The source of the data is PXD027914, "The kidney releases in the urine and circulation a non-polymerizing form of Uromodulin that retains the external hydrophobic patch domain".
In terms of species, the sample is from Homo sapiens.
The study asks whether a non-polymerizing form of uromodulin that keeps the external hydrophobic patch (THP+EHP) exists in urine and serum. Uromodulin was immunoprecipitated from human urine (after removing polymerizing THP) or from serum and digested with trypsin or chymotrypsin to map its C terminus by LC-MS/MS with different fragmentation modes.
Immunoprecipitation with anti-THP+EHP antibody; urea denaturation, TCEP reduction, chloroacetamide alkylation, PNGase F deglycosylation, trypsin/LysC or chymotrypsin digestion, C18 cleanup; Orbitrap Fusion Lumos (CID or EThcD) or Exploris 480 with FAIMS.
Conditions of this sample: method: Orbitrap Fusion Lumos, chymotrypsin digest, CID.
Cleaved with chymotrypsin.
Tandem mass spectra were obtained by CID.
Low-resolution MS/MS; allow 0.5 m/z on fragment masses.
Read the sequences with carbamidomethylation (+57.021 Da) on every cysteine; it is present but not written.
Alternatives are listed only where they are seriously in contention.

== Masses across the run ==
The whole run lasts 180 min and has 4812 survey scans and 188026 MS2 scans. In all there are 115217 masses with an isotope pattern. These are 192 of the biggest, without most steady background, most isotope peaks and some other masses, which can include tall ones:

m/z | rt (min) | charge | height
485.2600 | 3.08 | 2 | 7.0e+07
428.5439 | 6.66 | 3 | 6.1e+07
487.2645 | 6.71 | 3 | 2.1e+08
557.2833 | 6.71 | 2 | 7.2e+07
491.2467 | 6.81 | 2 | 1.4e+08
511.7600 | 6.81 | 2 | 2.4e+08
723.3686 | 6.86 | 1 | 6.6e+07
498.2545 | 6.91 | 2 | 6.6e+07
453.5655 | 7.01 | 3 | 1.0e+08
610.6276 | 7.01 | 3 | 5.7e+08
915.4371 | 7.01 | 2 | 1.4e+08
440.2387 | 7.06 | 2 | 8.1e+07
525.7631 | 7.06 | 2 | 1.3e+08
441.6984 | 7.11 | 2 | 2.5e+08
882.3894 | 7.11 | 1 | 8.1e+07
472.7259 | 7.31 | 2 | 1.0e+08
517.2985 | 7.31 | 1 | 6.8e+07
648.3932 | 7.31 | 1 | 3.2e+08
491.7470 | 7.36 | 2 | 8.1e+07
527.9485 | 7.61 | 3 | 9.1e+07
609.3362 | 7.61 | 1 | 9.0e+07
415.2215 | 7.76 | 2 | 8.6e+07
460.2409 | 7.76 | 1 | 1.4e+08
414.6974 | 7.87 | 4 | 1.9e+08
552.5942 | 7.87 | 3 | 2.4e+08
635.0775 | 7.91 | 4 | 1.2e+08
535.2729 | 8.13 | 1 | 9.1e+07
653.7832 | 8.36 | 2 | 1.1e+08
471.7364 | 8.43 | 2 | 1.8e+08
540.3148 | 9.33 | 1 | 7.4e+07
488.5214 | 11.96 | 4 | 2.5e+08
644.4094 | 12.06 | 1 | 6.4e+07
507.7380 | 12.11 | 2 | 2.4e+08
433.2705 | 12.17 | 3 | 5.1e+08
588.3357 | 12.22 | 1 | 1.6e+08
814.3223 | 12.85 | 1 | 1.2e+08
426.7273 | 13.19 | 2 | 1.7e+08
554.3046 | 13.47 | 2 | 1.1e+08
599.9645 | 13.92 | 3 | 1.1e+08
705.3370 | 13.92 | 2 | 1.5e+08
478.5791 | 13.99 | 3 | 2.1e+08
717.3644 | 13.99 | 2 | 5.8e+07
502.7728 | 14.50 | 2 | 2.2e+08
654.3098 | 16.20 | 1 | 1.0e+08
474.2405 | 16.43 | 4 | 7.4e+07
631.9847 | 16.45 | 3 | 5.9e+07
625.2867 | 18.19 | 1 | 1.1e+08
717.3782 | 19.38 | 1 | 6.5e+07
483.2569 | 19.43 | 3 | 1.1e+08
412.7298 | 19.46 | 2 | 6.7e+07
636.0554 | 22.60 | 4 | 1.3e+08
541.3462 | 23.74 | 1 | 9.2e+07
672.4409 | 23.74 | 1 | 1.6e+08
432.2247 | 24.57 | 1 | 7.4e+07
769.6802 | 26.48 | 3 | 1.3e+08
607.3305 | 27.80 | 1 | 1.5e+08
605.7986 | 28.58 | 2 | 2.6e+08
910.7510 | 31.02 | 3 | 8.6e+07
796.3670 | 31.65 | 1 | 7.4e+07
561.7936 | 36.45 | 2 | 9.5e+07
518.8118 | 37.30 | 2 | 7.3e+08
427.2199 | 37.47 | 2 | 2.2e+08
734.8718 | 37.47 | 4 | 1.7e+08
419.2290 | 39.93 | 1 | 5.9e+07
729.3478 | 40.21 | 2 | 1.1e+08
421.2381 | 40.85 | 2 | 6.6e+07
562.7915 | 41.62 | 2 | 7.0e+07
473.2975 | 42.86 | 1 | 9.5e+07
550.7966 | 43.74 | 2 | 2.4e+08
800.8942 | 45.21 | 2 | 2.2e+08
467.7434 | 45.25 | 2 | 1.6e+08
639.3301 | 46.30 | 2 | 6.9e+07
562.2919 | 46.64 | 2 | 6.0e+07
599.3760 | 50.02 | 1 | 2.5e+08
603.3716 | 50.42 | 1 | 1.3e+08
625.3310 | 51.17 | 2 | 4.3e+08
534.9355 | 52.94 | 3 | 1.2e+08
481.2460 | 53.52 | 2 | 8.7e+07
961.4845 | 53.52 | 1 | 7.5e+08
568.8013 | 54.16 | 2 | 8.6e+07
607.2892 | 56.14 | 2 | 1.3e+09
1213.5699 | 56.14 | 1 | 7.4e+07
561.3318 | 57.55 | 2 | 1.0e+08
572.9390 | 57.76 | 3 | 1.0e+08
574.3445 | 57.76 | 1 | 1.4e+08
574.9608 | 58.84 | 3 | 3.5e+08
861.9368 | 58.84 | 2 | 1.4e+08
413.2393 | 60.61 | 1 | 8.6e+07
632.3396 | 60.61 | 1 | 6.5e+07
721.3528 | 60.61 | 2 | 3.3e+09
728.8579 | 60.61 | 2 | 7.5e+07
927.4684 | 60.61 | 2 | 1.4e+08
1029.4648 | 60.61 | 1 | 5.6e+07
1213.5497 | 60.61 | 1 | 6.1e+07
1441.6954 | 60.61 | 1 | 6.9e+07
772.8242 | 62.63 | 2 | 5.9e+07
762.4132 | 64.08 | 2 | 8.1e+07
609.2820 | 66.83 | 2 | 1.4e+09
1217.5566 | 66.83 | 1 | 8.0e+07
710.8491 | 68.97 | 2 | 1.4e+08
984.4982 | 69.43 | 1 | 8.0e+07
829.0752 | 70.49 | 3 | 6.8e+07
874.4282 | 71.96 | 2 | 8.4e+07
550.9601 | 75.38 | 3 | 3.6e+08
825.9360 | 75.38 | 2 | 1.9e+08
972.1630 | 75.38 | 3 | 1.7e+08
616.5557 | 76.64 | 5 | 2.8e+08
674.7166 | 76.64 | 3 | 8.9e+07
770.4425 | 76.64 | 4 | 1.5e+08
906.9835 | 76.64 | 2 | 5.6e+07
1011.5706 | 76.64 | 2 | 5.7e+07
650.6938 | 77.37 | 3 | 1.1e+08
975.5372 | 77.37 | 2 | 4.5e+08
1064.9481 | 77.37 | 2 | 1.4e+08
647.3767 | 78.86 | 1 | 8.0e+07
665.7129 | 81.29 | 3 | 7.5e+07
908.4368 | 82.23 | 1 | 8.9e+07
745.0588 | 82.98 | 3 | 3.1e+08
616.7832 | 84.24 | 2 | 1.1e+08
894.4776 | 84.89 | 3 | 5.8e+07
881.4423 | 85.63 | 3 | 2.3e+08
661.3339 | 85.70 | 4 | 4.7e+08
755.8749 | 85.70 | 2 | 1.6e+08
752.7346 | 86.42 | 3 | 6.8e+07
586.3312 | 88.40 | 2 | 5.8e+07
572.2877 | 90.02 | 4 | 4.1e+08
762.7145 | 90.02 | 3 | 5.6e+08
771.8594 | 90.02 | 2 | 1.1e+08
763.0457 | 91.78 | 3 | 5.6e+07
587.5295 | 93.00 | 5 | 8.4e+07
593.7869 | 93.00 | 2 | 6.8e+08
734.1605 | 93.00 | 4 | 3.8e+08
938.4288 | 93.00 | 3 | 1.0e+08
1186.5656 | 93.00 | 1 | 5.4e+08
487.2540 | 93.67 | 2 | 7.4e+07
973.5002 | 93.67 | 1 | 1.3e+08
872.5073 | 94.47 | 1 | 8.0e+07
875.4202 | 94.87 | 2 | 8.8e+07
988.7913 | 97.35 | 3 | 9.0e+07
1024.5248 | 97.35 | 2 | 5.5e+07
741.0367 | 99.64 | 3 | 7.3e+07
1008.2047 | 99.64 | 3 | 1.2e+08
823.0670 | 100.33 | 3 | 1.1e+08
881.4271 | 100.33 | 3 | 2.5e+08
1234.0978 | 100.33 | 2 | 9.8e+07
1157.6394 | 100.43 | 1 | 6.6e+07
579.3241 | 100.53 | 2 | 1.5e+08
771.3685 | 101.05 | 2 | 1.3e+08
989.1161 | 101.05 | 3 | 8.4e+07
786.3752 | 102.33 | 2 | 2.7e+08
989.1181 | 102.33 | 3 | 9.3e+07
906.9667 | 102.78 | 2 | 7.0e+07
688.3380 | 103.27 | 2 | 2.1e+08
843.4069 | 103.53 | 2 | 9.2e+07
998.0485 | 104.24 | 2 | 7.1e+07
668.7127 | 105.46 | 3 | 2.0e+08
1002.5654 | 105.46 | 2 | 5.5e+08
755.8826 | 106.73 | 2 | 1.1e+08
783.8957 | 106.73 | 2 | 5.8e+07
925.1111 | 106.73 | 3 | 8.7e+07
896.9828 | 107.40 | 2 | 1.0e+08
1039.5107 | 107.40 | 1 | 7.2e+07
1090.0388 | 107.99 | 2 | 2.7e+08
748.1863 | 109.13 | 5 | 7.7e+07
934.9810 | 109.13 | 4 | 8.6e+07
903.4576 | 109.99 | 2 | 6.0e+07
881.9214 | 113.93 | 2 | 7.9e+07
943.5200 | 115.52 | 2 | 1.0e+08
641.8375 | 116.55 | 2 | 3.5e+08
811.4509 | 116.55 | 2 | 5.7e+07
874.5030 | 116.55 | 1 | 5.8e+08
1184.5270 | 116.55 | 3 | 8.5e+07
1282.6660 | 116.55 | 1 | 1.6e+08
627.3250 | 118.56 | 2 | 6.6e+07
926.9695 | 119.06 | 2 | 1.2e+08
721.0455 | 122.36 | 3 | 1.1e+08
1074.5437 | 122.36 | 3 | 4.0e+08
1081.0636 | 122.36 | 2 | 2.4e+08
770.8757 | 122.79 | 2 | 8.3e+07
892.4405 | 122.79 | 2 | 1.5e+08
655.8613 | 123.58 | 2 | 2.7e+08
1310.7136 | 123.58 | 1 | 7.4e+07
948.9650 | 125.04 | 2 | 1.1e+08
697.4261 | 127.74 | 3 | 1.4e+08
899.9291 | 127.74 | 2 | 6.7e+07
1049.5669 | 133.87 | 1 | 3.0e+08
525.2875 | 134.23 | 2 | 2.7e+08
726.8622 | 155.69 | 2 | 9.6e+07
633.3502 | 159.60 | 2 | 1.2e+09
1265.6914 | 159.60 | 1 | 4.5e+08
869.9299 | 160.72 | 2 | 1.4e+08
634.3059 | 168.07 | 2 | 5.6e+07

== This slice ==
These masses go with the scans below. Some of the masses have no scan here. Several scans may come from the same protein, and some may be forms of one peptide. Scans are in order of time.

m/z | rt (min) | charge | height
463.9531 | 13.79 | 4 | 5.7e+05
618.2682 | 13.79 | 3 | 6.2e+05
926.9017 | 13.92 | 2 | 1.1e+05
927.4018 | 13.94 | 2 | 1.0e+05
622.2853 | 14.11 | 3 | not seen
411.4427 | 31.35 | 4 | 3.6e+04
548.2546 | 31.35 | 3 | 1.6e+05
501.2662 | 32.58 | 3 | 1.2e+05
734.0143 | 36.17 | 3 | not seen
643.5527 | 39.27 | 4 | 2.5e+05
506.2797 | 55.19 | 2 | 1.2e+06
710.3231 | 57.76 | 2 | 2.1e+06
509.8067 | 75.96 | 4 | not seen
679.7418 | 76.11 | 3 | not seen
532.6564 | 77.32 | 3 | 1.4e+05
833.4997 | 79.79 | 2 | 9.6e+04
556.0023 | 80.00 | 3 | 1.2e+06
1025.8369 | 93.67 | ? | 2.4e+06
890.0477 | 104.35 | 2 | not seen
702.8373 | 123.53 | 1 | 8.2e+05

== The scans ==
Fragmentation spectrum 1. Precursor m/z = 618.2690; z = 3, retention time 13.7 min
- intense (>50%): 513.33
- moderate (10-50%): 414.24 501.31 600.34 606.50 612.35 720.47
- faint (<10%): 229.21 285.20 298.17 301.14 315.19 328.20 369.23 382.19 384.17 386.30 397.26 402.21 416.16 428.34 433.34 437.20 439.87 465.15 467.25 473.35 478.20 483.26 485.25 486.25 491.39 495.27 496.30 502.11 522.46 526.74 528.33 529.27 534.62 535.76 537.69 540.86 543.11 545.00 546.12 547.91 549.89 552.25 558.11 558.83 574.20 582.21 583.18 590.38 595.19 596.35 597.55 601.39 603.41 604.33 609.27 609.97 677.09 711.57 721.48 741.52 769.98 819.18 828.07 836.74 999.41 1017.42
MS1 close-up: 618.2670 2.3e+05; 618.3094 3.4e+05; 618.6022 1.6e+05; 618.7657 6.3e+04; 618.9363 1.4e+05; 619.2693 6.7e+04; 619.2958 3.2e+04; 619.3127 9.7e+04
Annotation: y12^2 = 720.47, y13^2 +V = 769.98, b3 +QWV = 414.24, b4 +S = 501.31, b8^2 = 513.33, y10-H2O^2 = 603.41, b3-NH3 = 397.26, b4-H2O = 483.26, a3 = 386.30, b4 iso1 = 502.11
Plausible peptides: {"QWVSEEHEEAHHTAY": "near certain"}
Source protein: Alpha-2-macroglobulin (A2M, P01023)

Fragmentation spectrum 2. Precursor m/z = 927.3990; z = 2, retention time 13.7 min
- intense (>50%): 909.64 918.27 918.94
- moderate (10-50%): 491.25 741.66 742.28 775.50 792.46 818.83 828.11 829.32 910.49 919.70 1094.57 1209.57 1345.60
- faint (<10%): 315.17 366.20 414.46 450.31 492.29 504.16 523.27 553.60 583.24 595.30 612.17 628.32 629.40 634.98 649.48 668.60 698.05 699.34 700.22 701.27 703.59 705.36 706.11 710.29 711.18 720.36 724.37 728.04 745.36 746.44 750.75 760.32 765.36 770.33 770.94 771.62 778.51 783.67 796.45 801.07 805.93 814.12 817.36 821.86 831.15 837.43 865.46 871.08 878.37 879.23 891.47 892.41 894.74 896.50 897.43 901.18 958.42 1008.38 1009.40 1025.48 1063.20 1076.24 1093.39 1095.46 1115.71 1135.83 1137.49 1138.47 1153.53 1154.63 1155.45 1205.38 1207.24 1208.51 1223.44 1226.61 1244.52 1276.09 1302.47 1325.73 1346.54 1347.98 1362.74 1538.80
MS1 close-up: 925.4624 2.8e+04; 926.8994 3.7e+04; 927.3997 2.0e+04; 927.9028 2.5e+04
Annotation: y4 = 491.25, y5 +H = 628.32, y6 +A = 699.34, y7 +E = 828.11, y9 +HE = 1094.57, y10 +E = 1223.44, y13 +VSE = 1538.80, b2 +QW = 315.17, b7 = 896.50, b8 +E = 1025.48, b9 +E = 1154.63, b11 +AH = 1362.74, b13^2 +HT = 801.07, b6-NH3 = 742.28, b7-H2O = 878.37, b8-NH3 = 1008.38, b9-NH3 = 1137.49, b10-NH3 = 1208.51, b11-NH3 = 1345.60, b5-H2O or y10^2 = 612.17, precursor-H2O^2 = 918.27, y4 iso1 = 492.29, y5 iso1 = 629.40, b7-H2O iso1 = 879.23, b7 iso1 = 897.43, y9 iso1 = 1095.46, b9 iso1 = 1155.45, b11-NH3 iso1 = 1346.54
Plausible peptides: {"QWVSEEHEEAHHTAY picked at isotope +1": "near certain"}
Source protein: Alpha-2-macroglobulin (A2M, P01023)

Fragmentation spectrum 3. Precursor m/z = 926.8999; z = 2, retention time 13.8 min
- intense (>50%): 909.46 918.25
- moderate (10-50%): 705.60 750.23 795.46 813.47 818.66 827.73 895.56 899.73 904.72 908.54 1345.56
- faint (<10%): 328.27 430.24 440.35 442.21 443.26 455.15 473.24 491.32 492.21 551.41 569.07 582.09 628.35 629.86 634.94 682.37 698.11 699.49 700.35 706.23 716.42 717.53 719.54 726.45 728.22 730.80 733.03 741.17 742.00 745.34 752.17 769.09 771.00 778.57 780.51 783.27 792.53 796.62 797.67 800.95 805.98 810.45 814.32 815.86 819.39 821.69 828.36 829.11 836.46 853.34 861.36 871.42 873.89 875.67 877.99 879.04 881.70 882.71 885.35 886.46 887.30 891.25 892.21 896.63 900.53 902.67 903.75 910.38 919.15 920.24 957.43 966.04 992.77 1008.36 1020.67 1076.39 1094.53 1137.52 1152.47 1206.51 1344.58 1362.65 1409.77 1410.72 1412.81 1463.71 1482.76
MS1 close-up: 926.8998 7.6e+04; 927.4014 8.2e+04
Annotation: y4 = 491.32, y5 +H = 628.35, y6 +A = 699.49, y7 +E = 828.36, y8 +E = 957.43, y9 +H = 1094.53, b11 = 1362.65, b12^2 +H = 750.23, y7-H2O = 810.45, b9-NH3 = 1137.52, b11-H2O = 1344.58, b11-NH3 = 1345.56, precursor-H2O^2 = 918.25, y4 iso1 = 492.21, y6 iso1 = 700.35
Plausible peptides: {"QWVSEEHEEAHHTAY": "near certain"}
Source protein: Alpha-2-macroglobulin (A2M, P01023)

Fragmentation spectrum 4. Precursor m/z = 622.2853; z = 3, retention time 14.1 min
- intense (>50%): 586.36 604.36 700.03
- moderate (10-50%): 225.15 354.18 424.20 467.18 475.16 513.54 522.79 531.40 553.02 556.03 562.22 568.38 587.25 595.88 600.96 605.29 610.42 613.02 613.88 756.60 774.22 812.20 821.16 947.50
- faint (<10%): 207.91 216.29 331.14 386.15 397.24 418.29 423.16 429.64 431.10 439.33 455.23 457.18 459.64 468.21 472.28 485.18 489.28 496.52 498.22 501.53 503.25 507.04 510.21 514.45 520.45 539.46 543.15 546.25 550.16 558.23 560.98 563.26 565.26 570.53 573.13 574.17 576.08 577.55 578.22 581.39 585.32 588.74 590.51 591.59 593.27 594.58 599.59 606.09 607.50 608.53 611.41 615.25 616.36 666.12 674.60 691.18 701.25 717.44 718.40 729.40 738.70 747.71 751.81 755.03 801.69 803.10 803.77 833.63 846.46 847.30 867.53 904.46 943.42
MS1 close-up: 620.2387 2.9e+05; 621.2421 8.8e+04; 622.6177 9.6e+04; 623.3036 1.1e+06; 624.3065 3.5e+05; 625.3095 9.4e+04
Annotation: y7 = 846.46, y8 +T = 947.50, y12^2 = 700.03, y13^2 +L = 756.60, y14^2 +E = 821.16, b2 +SH = 225.15, b3 +E = 354.18, b4 +L = 467.18, b14^2 = 774.22, b15^3 or y10-H2O^2 = 562.22, b4 iso1 = 468.21, y7 iso1 = 847.30
Plausible peptides: {"SHELPCGHTQTVQAHY": "near certain"}
Source protein: Alpha-2-macroglobulin (A2M, P01023)

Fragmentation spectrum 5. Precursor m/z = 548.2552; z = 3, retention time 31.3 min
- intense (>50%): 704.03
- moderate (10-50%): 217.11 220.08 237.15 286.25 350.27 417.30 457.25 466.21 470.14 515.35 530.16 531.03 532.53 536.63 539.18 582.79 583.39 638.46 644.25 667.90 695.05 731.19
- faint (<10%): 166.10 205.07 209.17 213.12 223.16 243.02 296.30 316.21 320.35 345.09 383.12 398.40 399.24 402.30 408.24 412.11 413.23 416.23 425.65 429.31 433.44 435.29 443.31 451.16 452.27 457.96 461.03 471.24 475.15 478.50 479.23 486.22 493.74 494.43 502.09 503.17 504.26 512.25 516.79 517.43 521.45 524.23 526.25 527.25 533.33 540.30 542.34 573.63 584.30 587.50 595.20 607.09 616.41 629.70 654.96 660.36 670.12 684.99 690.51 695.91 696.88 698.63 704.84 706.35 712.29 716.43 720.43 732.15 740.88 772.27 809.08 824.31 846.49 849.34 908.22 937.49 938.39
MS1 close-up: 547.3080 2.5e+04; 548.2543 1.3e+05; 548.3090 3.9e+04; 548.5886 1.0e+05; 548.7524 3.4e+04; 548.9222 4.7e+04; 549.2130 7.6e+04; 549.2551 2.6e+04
Annotation: y2 +GH = 213.12, y4 +PC = 470.14, y6 +EL = 712.29, y7 +H = 849.34, y10^2 +PMS = 582.79, y12^2 +LE = 704.03, y13^3 +H = 515.35, b2 +VH = 237.15, b3 +L = 350.27, b4 +E = 479.23, b8^2 = 466.21, b10^2 +EL = 587.50, y11-H2O^2 = 638.46, b8-H2O^2 = 457.25, a2 = 209.17, y4 iso1 = 471.24
Plausible peptides: {"VHLEPMSHELPCGH": "near certain"}
Source protein: Alpha-2-macroglobulin (A2M, P01023)

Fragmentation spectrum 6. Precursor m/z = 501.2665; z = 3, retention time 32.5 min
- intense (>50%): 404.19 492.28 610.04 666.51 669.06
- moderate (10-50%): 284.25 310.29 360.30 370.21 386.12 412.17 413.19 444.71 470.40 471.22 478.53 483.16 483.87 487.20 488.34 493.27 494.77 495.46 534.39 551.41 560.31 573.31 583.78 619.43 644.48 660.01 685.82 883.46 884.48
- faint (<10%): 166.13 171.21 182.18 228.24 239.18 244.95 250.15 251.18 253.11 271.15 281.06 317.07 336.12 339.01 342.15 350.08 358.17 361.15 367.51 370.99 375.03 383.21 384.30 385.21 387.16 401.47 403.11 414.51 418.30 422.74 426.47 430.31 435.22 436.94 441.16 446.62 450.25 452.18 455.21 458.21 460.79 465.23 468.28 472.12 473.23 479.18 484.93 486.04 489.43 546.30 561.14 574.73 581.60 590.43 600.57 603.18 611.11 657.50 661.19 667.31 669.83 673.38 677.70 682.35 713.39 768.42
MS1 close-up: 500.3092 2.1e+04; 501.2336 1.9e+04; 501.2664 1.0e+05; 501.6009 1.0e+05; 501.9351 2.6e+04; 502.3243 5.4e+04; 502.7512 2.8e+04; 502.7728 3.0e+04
Annotation: y1 +F = 166.13, y3 +GH = 360.30, y4 +K = 488.34, y5 +M = 619.43, y5^2 = 310.29, y9^2 = 560.31, y10^2 +V = 610.04, y11^2 +L = 666.51, y11^3 = 444.71, b2 +GL = 171.21, b3 +L = 284.25, b4 +V = 383.21, b7 +KQE = 768.42, b8 +D = 883.46, b11^2 +MKG = 600.57, b12^2 +H = 669.06, y4-H2O = 470.40, y4-NH3 = 471.22, b12-H2O^2 = 660.01, precursor-H2O^3 = 495.46, b8 iso1 = 884.48
Plausible peptides: {"GLLVKQEDMKGHF": "near certain"}
Source protein: Alpha-2-macroglobulin (A2M, P01023)

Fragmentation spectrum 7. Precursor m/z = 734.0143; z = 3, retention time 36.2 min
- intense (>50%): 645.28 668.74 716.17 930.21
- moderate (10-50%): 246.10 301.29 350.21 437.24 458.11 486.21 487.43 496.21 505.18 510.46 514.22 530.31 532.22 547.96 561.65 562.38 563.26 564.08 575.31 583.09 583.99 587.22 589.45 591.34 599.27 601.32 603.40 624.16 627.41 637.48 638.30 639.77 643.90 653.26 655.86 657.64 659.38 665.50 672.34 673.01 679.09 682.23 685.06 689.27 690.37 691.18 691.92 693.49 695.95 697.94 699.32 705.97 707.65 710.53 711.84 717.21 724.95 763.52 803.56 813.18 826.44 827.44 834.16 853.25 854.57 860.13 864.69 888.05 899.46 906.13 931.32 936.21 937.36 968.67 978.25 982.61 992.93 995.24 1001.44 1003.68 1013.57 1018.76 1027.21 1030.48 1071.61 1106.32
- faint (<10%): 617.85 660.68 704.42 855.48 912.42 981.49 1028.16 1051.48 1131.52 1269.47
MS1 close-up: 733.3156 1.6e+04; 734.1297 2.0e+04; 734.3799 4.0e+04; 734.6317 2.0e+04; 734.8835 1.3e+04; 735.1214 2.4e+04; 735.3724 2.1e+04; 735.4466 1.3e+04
Compared with scan 5, this peptide measures about 557.28 Da heavier. Recurring here: that scan's b3 and b10^2. Shifted by that mass, divided by the ion's charge: scan 5's y6 to 1269.47 (y11 here), y12^2 to 982.61 (y17^2 here).
Annotation: y2 +VQ = 246.10, y8 = 930.21, y9^2 +P = 514.22, y11 +EL = 1269.47, y17^2 = 982.61, b3 +VHL = 350.21, b10^2 = 587.22, b12^2 +PC = 716.17, b17^2 = 978.25, y8-H2O = 912.42, y14^2 or b14^2 = 813.18
Plausible peptides: {"VHLEPMSHELPCGHTQTVQ": "near certain"}
Source protein: Alpha-2-macroglobulin (A2M, P01023)

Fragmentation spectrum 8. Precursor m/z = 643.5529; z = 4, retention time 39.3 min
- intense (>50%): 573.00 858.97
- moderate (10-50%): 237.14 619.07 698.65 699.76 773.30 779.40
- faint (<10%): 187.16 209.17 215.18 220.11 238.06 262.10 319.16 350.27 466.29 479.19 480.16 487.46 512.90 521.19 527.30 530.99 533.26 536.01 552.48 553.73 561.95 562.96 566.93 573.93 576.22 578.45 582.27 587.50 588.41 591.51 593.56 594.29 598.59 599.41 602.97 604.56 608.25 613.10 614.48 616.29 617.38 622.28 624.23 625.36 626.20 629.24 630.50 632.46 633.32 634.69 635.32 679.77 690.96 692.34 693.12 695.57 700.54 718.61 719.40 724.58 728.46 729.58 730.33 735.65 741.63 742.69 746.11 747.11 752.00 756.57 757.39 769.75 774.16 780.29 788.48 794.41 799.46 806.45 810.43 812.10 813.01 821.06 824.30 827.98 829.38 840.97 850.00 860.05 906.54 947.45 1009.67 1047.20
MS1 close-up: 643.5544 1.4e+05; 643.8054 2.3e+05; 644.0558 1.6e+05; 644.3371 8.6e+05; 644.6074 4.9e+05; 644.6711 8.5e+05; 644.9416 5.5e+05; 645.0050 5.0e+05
Compared with scan 5, the neutral mass is about 928.44 Da heavier. The peaks in common include that scan's b2, b3 and b4. Moved by the same mass, divided by the ion's charge: scan 5's y10^2 to 1047.20 (y18^2 here).
Annotation: y5 = 617.38, y13^2 = 756.57, y14^2 +E = 821.06, y18^2 = 1047.20, y18^3 = 698.65, y20^3 +LE = 779.40, b2 +VH = 237.14, b3 +L = 350.27, b4 +E = 479.19, b9^2 = 530.99, b16^3 = 619.07, y20-H2O^3 = 773.30, b13-H2O^2 or y19-H2O^3 = 735.65, b4 iso1 = 480.16
Plausible peptides: {"VHLEPMSHELPCGHTQTVQAHY": "near certain"}
Source protein: Alpha-2-macroglobulin (A2M, P01023)

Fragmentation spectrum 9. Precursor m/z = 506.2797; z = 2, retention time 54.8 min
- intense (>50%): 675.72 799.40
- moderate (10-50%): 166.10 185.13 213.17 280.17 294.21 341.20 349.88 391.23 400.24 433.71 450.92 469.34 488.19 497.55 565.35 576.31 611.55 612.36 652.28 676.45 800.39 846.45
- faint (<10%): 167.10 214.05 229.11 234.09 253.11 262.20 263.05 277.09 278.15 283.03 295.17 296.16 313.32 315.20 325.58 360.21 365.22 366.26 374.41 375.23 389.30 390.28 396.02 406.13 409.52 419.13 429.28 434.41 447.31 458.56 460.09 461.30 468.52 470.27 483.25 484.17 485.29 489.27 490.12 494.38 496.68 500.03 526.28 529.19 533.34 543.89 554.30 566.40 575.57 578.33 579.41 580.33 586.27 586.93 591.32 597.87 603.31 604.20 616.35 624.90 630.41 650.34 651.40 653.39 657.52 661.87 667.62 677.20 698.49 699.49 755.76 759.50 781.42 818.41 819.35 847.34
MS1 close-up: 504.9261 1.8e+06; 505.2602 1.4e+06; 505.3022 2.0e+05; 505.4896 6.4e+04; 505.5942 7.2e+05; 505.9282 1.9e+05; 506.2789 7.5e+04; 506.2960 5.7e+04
Annotation: y1 +F = 166.10, y2 +S = 253.11, y5 +PSK = 565.35, y6 +S = 652.28, y7 +F = 799.40, y7^2 = 400.24, b2 +LV = 213.17, b3 +F = 360.21, b4 +S = 447.31, b7 +PSK = 759.50, b8 +S = 846.45, y7-H2O = 781.42, y7-H2O^2 = 391.23, b4-H2O = 429.28, b5-H2O = 526.28, a2 = 185.13, precursor-H2O^2 = 497.55, y5 iso1 = 566.40, y6 iso1 = 653.39, y7 iso1 = 800.39, b8 iso1 = 847.34
Plausible peptides: {"LVFSPSKSF": "near certain"}
Source protein: Alpha-2-macroglobulin (A2M, P01023)

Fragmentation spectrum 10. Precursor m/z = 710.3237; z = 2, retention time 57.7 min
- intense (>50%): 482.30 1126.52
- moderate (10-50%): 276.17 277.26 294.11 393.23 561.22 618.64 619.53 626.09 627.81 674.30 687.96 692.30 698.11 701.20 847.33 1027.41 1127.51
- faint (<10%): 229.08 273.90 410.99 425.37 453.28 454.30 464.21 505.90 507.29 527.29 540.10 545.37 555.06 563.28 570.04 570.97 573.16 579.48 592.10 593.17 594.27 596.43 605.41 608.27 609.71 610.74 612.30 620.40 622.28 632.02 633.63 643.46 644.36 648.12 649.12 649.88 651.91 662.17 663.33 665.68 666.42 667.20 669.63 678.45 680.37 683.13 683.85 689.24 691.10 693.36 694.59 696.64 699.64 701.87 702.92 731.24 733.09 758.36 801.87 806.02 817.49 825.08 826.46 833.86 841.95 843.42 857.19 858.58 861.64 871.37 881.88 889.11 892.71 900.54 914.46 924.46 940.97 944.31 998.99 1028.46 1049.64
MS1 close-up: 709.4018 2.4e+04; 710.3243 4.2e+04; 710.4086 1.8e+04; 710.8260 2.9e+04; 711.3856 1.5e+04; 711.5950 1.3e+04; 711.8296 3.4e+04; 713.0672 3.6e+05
Annotation: y2 +QF = 294.11, y3 +V = 393.23, y5 +GL = 563.28, b8 = 857.19, b10 +GL = 1027.41, b11 +V = 1126.52, b12^2 +Q = 627.81, y2-H2O = 276.17, b6-H2O = 573.16, a7 = 692.30, precursor-H2O^2 = 701.20, b11 iso1 = 1127.51
Plausible peptides: {"SN[Deamidated]ATTDEHGLVQF": "very likely"}
Source protein: Alpha-2-macroglobulin (A2M, P01023)

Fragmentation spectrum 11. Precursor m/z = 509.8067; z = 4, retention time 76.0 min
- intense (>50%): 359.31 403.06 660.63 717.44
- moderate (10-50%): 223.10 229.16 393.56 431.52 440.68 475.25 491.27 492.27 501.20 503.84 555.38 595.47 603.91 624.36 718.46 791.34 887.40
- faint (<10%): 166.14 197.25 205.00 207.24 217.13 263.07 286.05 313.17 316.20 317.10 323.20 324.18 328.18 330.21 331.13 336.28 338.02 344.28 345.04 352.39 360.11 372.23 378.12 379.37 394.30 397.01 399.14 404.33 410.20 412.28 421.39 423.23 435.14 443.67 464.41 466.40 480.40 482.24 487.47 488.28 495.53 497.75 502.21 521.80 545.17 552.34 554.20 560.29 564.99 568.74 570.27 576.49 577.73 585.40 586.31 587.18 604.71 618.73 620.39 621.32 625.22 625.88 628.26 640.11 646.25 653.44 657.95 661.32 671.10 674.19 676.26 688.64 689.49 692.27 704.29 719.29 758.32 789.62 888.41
Annotation: y1 +F = 166.14, y5 = 620.39, y6 +P = 717.44, y6^2 = 359.31, b6 = 653.44, b11^2 = 555.38, b12^2 +P = 603.91, b12^3 = 403.06, b13^3 +I = 440.68, b13^2 or y18^3 = 660.63, y5 iso1 = 621.32, y6 iso1 = 718.46
Plausible peptides: {"GQVRLVDGKGVPIPNKVIF": "near certain"}
Source protein: Alpha-2-macroglobulin (A2M, P01023)

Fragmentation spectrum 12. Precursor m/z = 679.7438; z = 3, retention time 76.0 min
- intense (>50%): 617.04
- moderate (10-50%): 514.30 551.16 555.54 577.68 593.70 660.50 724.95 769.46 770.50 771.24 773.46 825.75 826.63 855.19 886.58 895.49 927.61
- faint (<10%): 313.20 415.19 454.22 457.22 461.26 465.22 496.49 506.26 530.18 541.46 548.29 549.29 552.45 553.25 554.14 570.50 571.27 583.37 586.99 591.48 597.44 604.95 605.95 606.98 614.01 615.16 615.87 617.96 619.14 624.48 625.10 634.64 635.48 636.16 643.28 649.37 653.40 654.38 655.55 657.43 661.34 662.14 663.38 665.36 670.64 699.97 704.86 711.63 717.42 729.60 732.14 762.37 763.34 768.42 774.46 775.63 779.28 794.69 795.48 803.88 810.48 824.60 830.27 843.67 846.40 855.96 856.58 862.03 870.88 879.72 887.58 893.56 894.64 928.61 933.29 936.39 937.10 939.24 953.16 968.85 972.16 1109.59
Annotation: y6 = 717.42, y8 +PI = 927.61, y9^2 +V = 514.30, b6 = 653.40, b7 +D = 768.42, b11 = 1109.59, b11^2 = 555.54, b13^2 or y18^3 = 660.50, b16^2 or y7 = 830.27, y8 iso1 = 928.61
Plausible peptides: {"GQVRLVDGKGVPIPNKVIF picked at isotope +1": "very likely"}
Source protein: Alpha-2-macroglobulin (A2M, P01023)

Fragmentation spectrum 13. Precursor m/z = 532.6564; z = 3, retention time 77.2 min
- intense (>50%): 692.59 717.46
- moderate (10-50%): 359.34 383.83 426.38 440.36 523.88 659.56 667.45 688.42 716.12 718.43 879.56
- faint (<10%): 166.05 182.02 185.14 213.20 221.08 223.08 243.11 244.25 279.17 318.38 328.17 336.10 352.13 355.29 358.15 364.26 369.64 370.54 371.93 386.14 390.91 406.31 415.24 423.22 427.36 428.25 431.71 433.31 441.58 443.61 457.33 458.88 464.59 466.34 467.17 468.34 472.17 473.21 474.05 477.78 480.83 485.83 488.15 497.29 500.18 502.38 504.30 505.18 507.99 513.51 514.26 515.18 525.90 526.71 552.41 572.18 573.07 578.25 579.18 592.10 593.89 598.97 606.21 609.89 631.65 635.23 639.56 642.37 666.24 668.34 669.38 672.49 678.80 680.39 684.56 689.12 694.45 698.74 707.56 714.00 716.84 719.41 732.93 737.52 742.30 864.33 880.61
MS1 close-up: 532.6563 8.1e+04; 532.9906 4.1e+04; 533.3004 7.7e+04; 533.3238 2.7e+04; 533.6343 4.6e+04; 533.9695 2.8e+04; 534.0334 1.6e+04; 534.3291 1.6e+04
Relative to scan 11, this peptide measures about 440.25 Da lighter. Recurring here: that scan's y1, y6 and y6^2. Moved by the same mass, divided by the ion's charge: that scan's b6 to 213.20 (b2 here), b12^2 to 383.83 (b8^2 here).
Annotation: y1 +F = 166.05, y2 +I = 279.17, y6 = 717.46, y6^2 = 359.34, y9^2 +VPI = 514.26, y13^2 = 692.59, b2 +LV = 213.20, b7 = 669.38, b8^2 +P = 383.83, b9 +I = 879.56, b9^2 = 440.36, b13^2 = 659.56, b14^2 +I = 716.12, b6-H2O = 552.41, a2 = 185.14, y6 iso1 = 718.43, b9 iso1 = 880.61
Plausible peptides: {"LVDGKGVPIPNKVIF": "near certain"}
Source protein: Alpha-2-macroglobulin (A2M, P01023)

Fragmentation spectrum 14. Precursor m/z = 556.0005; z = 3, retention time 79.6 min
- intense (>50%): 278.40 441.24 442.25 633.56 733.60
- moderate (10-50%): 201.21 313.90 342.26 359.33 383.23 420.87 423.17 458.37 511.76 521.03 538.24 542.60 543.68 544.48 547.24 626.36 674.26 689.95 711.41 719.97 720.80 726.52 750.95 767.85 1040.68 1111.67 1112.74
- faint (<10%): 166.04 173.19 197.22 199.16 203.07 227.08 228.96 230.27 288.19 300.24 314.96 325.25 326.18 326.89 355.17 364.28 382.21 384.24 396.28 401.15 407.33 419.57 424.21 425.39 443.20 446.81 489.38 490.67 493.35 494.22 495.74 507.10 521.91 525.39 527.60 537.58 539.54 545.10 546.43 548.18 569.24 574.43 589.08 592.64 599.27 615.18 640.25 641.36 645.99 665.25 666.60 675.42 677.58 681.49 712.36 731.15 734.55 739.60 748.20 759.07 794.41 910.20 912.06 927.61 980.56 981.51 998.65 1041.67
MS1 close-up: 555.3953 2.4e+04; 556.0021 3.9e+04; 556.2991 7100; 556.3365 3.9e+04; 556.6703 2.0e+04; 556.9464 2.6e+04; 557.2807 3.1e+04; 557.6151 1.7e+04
Annotation: y3 +ARL = 359.33, y4 +V = 458.37, y5^2 +P = 278.40, y6 +A = 626.36, y6^2 = 313.90, y7 +I = 739.60, y12^2 = 633.56, y14^2 +SI = 733.60, b2 +SI = 201.21, b9 = 927.61, b10 +I = 1040.68, b10^2 = 521.03, b11 +A = 1111.67, y3-NH3 = 342.26, b4-H2O = 383.23, a2 = 173.19, b3 or y2 = 288.19, y13^2 or b14^2 = 689.95, b4-H2O iso1 = 384.24, b10 iso1 = 1041.67, b11 iso1 = 1112.74
Plausible peptides: {"SISIPVKSDIAPVARL": "near certain"}
Source protein: Alpha-2-macroglobulin (A2M, P01023)

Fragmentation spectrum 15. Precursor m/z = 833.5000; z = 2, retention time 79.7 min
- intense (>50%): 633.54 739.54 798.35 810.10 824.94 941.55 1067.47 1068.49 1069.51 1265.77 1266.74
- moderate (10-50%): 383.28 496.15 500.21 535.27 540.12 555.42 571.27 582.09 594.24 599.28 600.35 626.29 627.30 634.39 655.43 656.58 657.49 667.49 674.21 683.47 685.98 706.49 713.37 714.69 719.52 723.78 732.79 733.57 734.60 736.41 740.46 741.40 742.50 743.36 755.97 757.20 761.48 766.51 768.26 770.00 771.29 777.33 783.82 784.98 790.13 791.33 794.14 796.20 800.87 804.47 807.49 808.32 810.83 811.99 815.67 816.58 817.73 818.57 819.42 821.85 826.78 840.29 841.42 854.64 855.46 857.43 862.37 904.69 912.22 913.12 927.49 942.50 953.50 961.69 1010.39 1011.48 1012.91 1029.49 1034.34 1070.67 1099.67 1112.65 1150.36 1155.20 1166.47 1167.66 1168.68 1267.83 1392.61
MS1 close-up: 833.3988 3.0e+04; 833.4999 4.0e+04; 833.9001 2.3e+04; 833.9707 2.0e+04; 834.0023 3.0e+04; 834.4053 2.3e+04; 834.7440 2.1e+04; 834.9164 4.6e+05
Same neutral mass as scan 14, in a different charge state and at about the same time. The peaks in common include scan 14's b9, y6, y7, y12^2 and y14^2.
Annotation: y5 = 555.42, y6 +A = 626.29, y7 +I = 739.54, y8 +D = 854.64, y9 +S = 941.55, y12 +PVK = 1265.77, y12^2 = 633.54, y14^2 +SI = 733.57, y15^2 +I = 790.13, b9 = 927.49, b4-H2O = 383.28, precursor-H2O^2 = 824.94, y7 iso1 = 740.46, y8 iso1 = 855.46, y9 iso1 = 942.50, y12 iso1 = 1266.74
Plausible peptides: {"SISIPVKSDIAPVARL": "near certain"}
Source protein: Alpha-2-macroglobulin (A2M, P01023)

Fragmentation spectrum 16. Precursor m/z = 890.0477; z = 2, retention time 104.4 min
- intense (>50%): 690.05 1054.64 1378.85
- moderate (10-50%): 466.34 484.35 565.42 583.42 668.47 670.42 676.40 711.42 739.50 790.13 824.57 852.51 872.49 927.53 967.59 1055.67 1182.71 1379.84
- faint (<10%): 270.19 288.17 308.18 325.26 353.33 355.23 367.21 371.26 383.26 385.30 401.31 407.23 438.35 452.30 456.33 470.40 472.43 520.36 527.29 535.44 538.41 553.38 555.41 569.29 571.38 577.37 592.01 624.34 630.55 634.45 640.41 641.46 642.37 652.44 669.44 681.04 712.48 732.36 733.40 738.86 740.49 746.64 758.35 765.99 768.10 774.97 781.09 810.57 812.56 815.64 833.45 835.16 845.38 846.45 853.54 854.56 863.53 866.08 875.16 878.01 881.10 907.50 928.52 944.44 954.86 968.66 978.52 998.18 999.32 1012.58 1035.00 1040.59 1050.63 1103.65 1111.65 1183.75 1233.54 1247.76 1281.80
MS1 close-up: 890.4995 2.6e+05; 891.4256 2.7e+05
Against scan 15, this peptide measures about 113.10 Da heavier. The peaks in common include scan 15's b9. Shifted by that mass: scan 15's y5 to 668.47 (y6 here), y6 to 739.50 (y7 here), y7 to 852.51 (y8 here), y8 to 967.59 (y9 here), y9 to 1054.64 (y10 here).
Annotation: y4 = 472.43, y5 +V = 571.38, y6 +P = 668.47, y7 +A = 739.50, y8 +I = 852.51, y9 +D = 967.59, y9^2 = 484.35, y10 +S = 1054.64, y11 +K = 1182.71, y11^2 = 592.01, y12 +V = 1281.80, y13 +P = 1378.85, y14^2 +I = 746.64, y15^2 +S = 790.13, b3 +SIS = 288.17, b8 = 812.56, b9 +D = 927.53, b10 +I = 1040.59, b11 +A = 1111.65, b16^2 = 824.57, y5-H2O = 553.38, b3-H2O = 270.19, a5 = 470.40, a6 = 569.29, a10 = 1012.58, b4-H2O or y3-H2O = 383.26, y13^2 or b14^2 = 690.05, y6 iso1 = 669.44, y7 iso1 = 740.49, y8 iso1 = 853.54, b9 iso1 = 928.52, y9 iso1 = 968.66, y10 iso1 = 1055.67, y11 iso1 = 1183.75, y13 iso1 = 1379.84
Plausible peptides: {"SISIPVKSDIAPVARLL": "very likely"}
Source protein: Alpha-2-macroglobulin (A2M, P01023)

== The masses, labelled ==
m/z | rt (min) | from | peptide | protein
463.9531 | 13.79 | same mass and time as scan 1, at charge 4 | QWVSEEHEEAHHTAY | A2M
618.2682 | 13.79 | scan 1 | QWVSEEHEEAHHTAY | A2M
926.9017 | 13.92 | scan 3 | QWVSEEHEEAHHTAY | A2M
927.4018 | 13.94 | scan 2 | QWVSEEHEEAHHTAY picked at isotope +1 | A2M
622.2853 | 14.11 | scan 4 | SHELPCGHTQTVQAHY | A2M
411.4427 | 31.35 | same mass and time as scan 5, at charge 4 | VHLEPMSHELPCGH | A2M
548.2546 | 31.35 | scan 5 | VHLEPMSHELPCGH | A2M
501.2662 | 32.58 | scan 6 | GLLVKQEDMKGHF | A2M
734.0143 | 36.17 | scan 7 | VHLEPMSHELPCGHTQTVQ | A2M
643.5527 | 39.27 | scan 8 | VHLEPMSHELPCGHTQTVQAHY | A2M
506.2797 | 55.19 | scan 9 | LVFSPSKSF | A2M
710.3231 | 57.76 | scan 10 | SN[Deamidated]ATTDEHGLVQF | A2M
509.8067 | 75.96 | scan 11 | GQVRLVDGKGVPIPNKVIF | A2M
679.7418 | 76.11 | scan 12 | GQVRLVDGKGVPIPNKVIF picked at isotope +1 | A2M
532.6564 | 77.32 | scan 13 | LVDGKGVPIPNKVIF | A2M
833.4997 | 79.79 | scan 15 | SISIPVKSDIAPVARL | A2M
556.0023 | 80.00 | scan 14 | SISIPVKSDIAPVARL | A2M
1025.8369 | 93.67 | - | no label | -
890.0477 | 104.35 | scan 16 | SISIPVKSDIAPVARLL | A2M
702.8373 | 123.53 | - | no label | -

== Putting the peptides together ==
- Scans 1, 2, 3, 4, 5, 6, 7, 8, 9, 10, 11, 12, 13, 14, 15 and 16: 12 peptides of Alpha-2-macroglobulin (A2M, P01023). These scans cover residues 367-385, 395-407, 435-480 and 512-541 of its 1474 residues.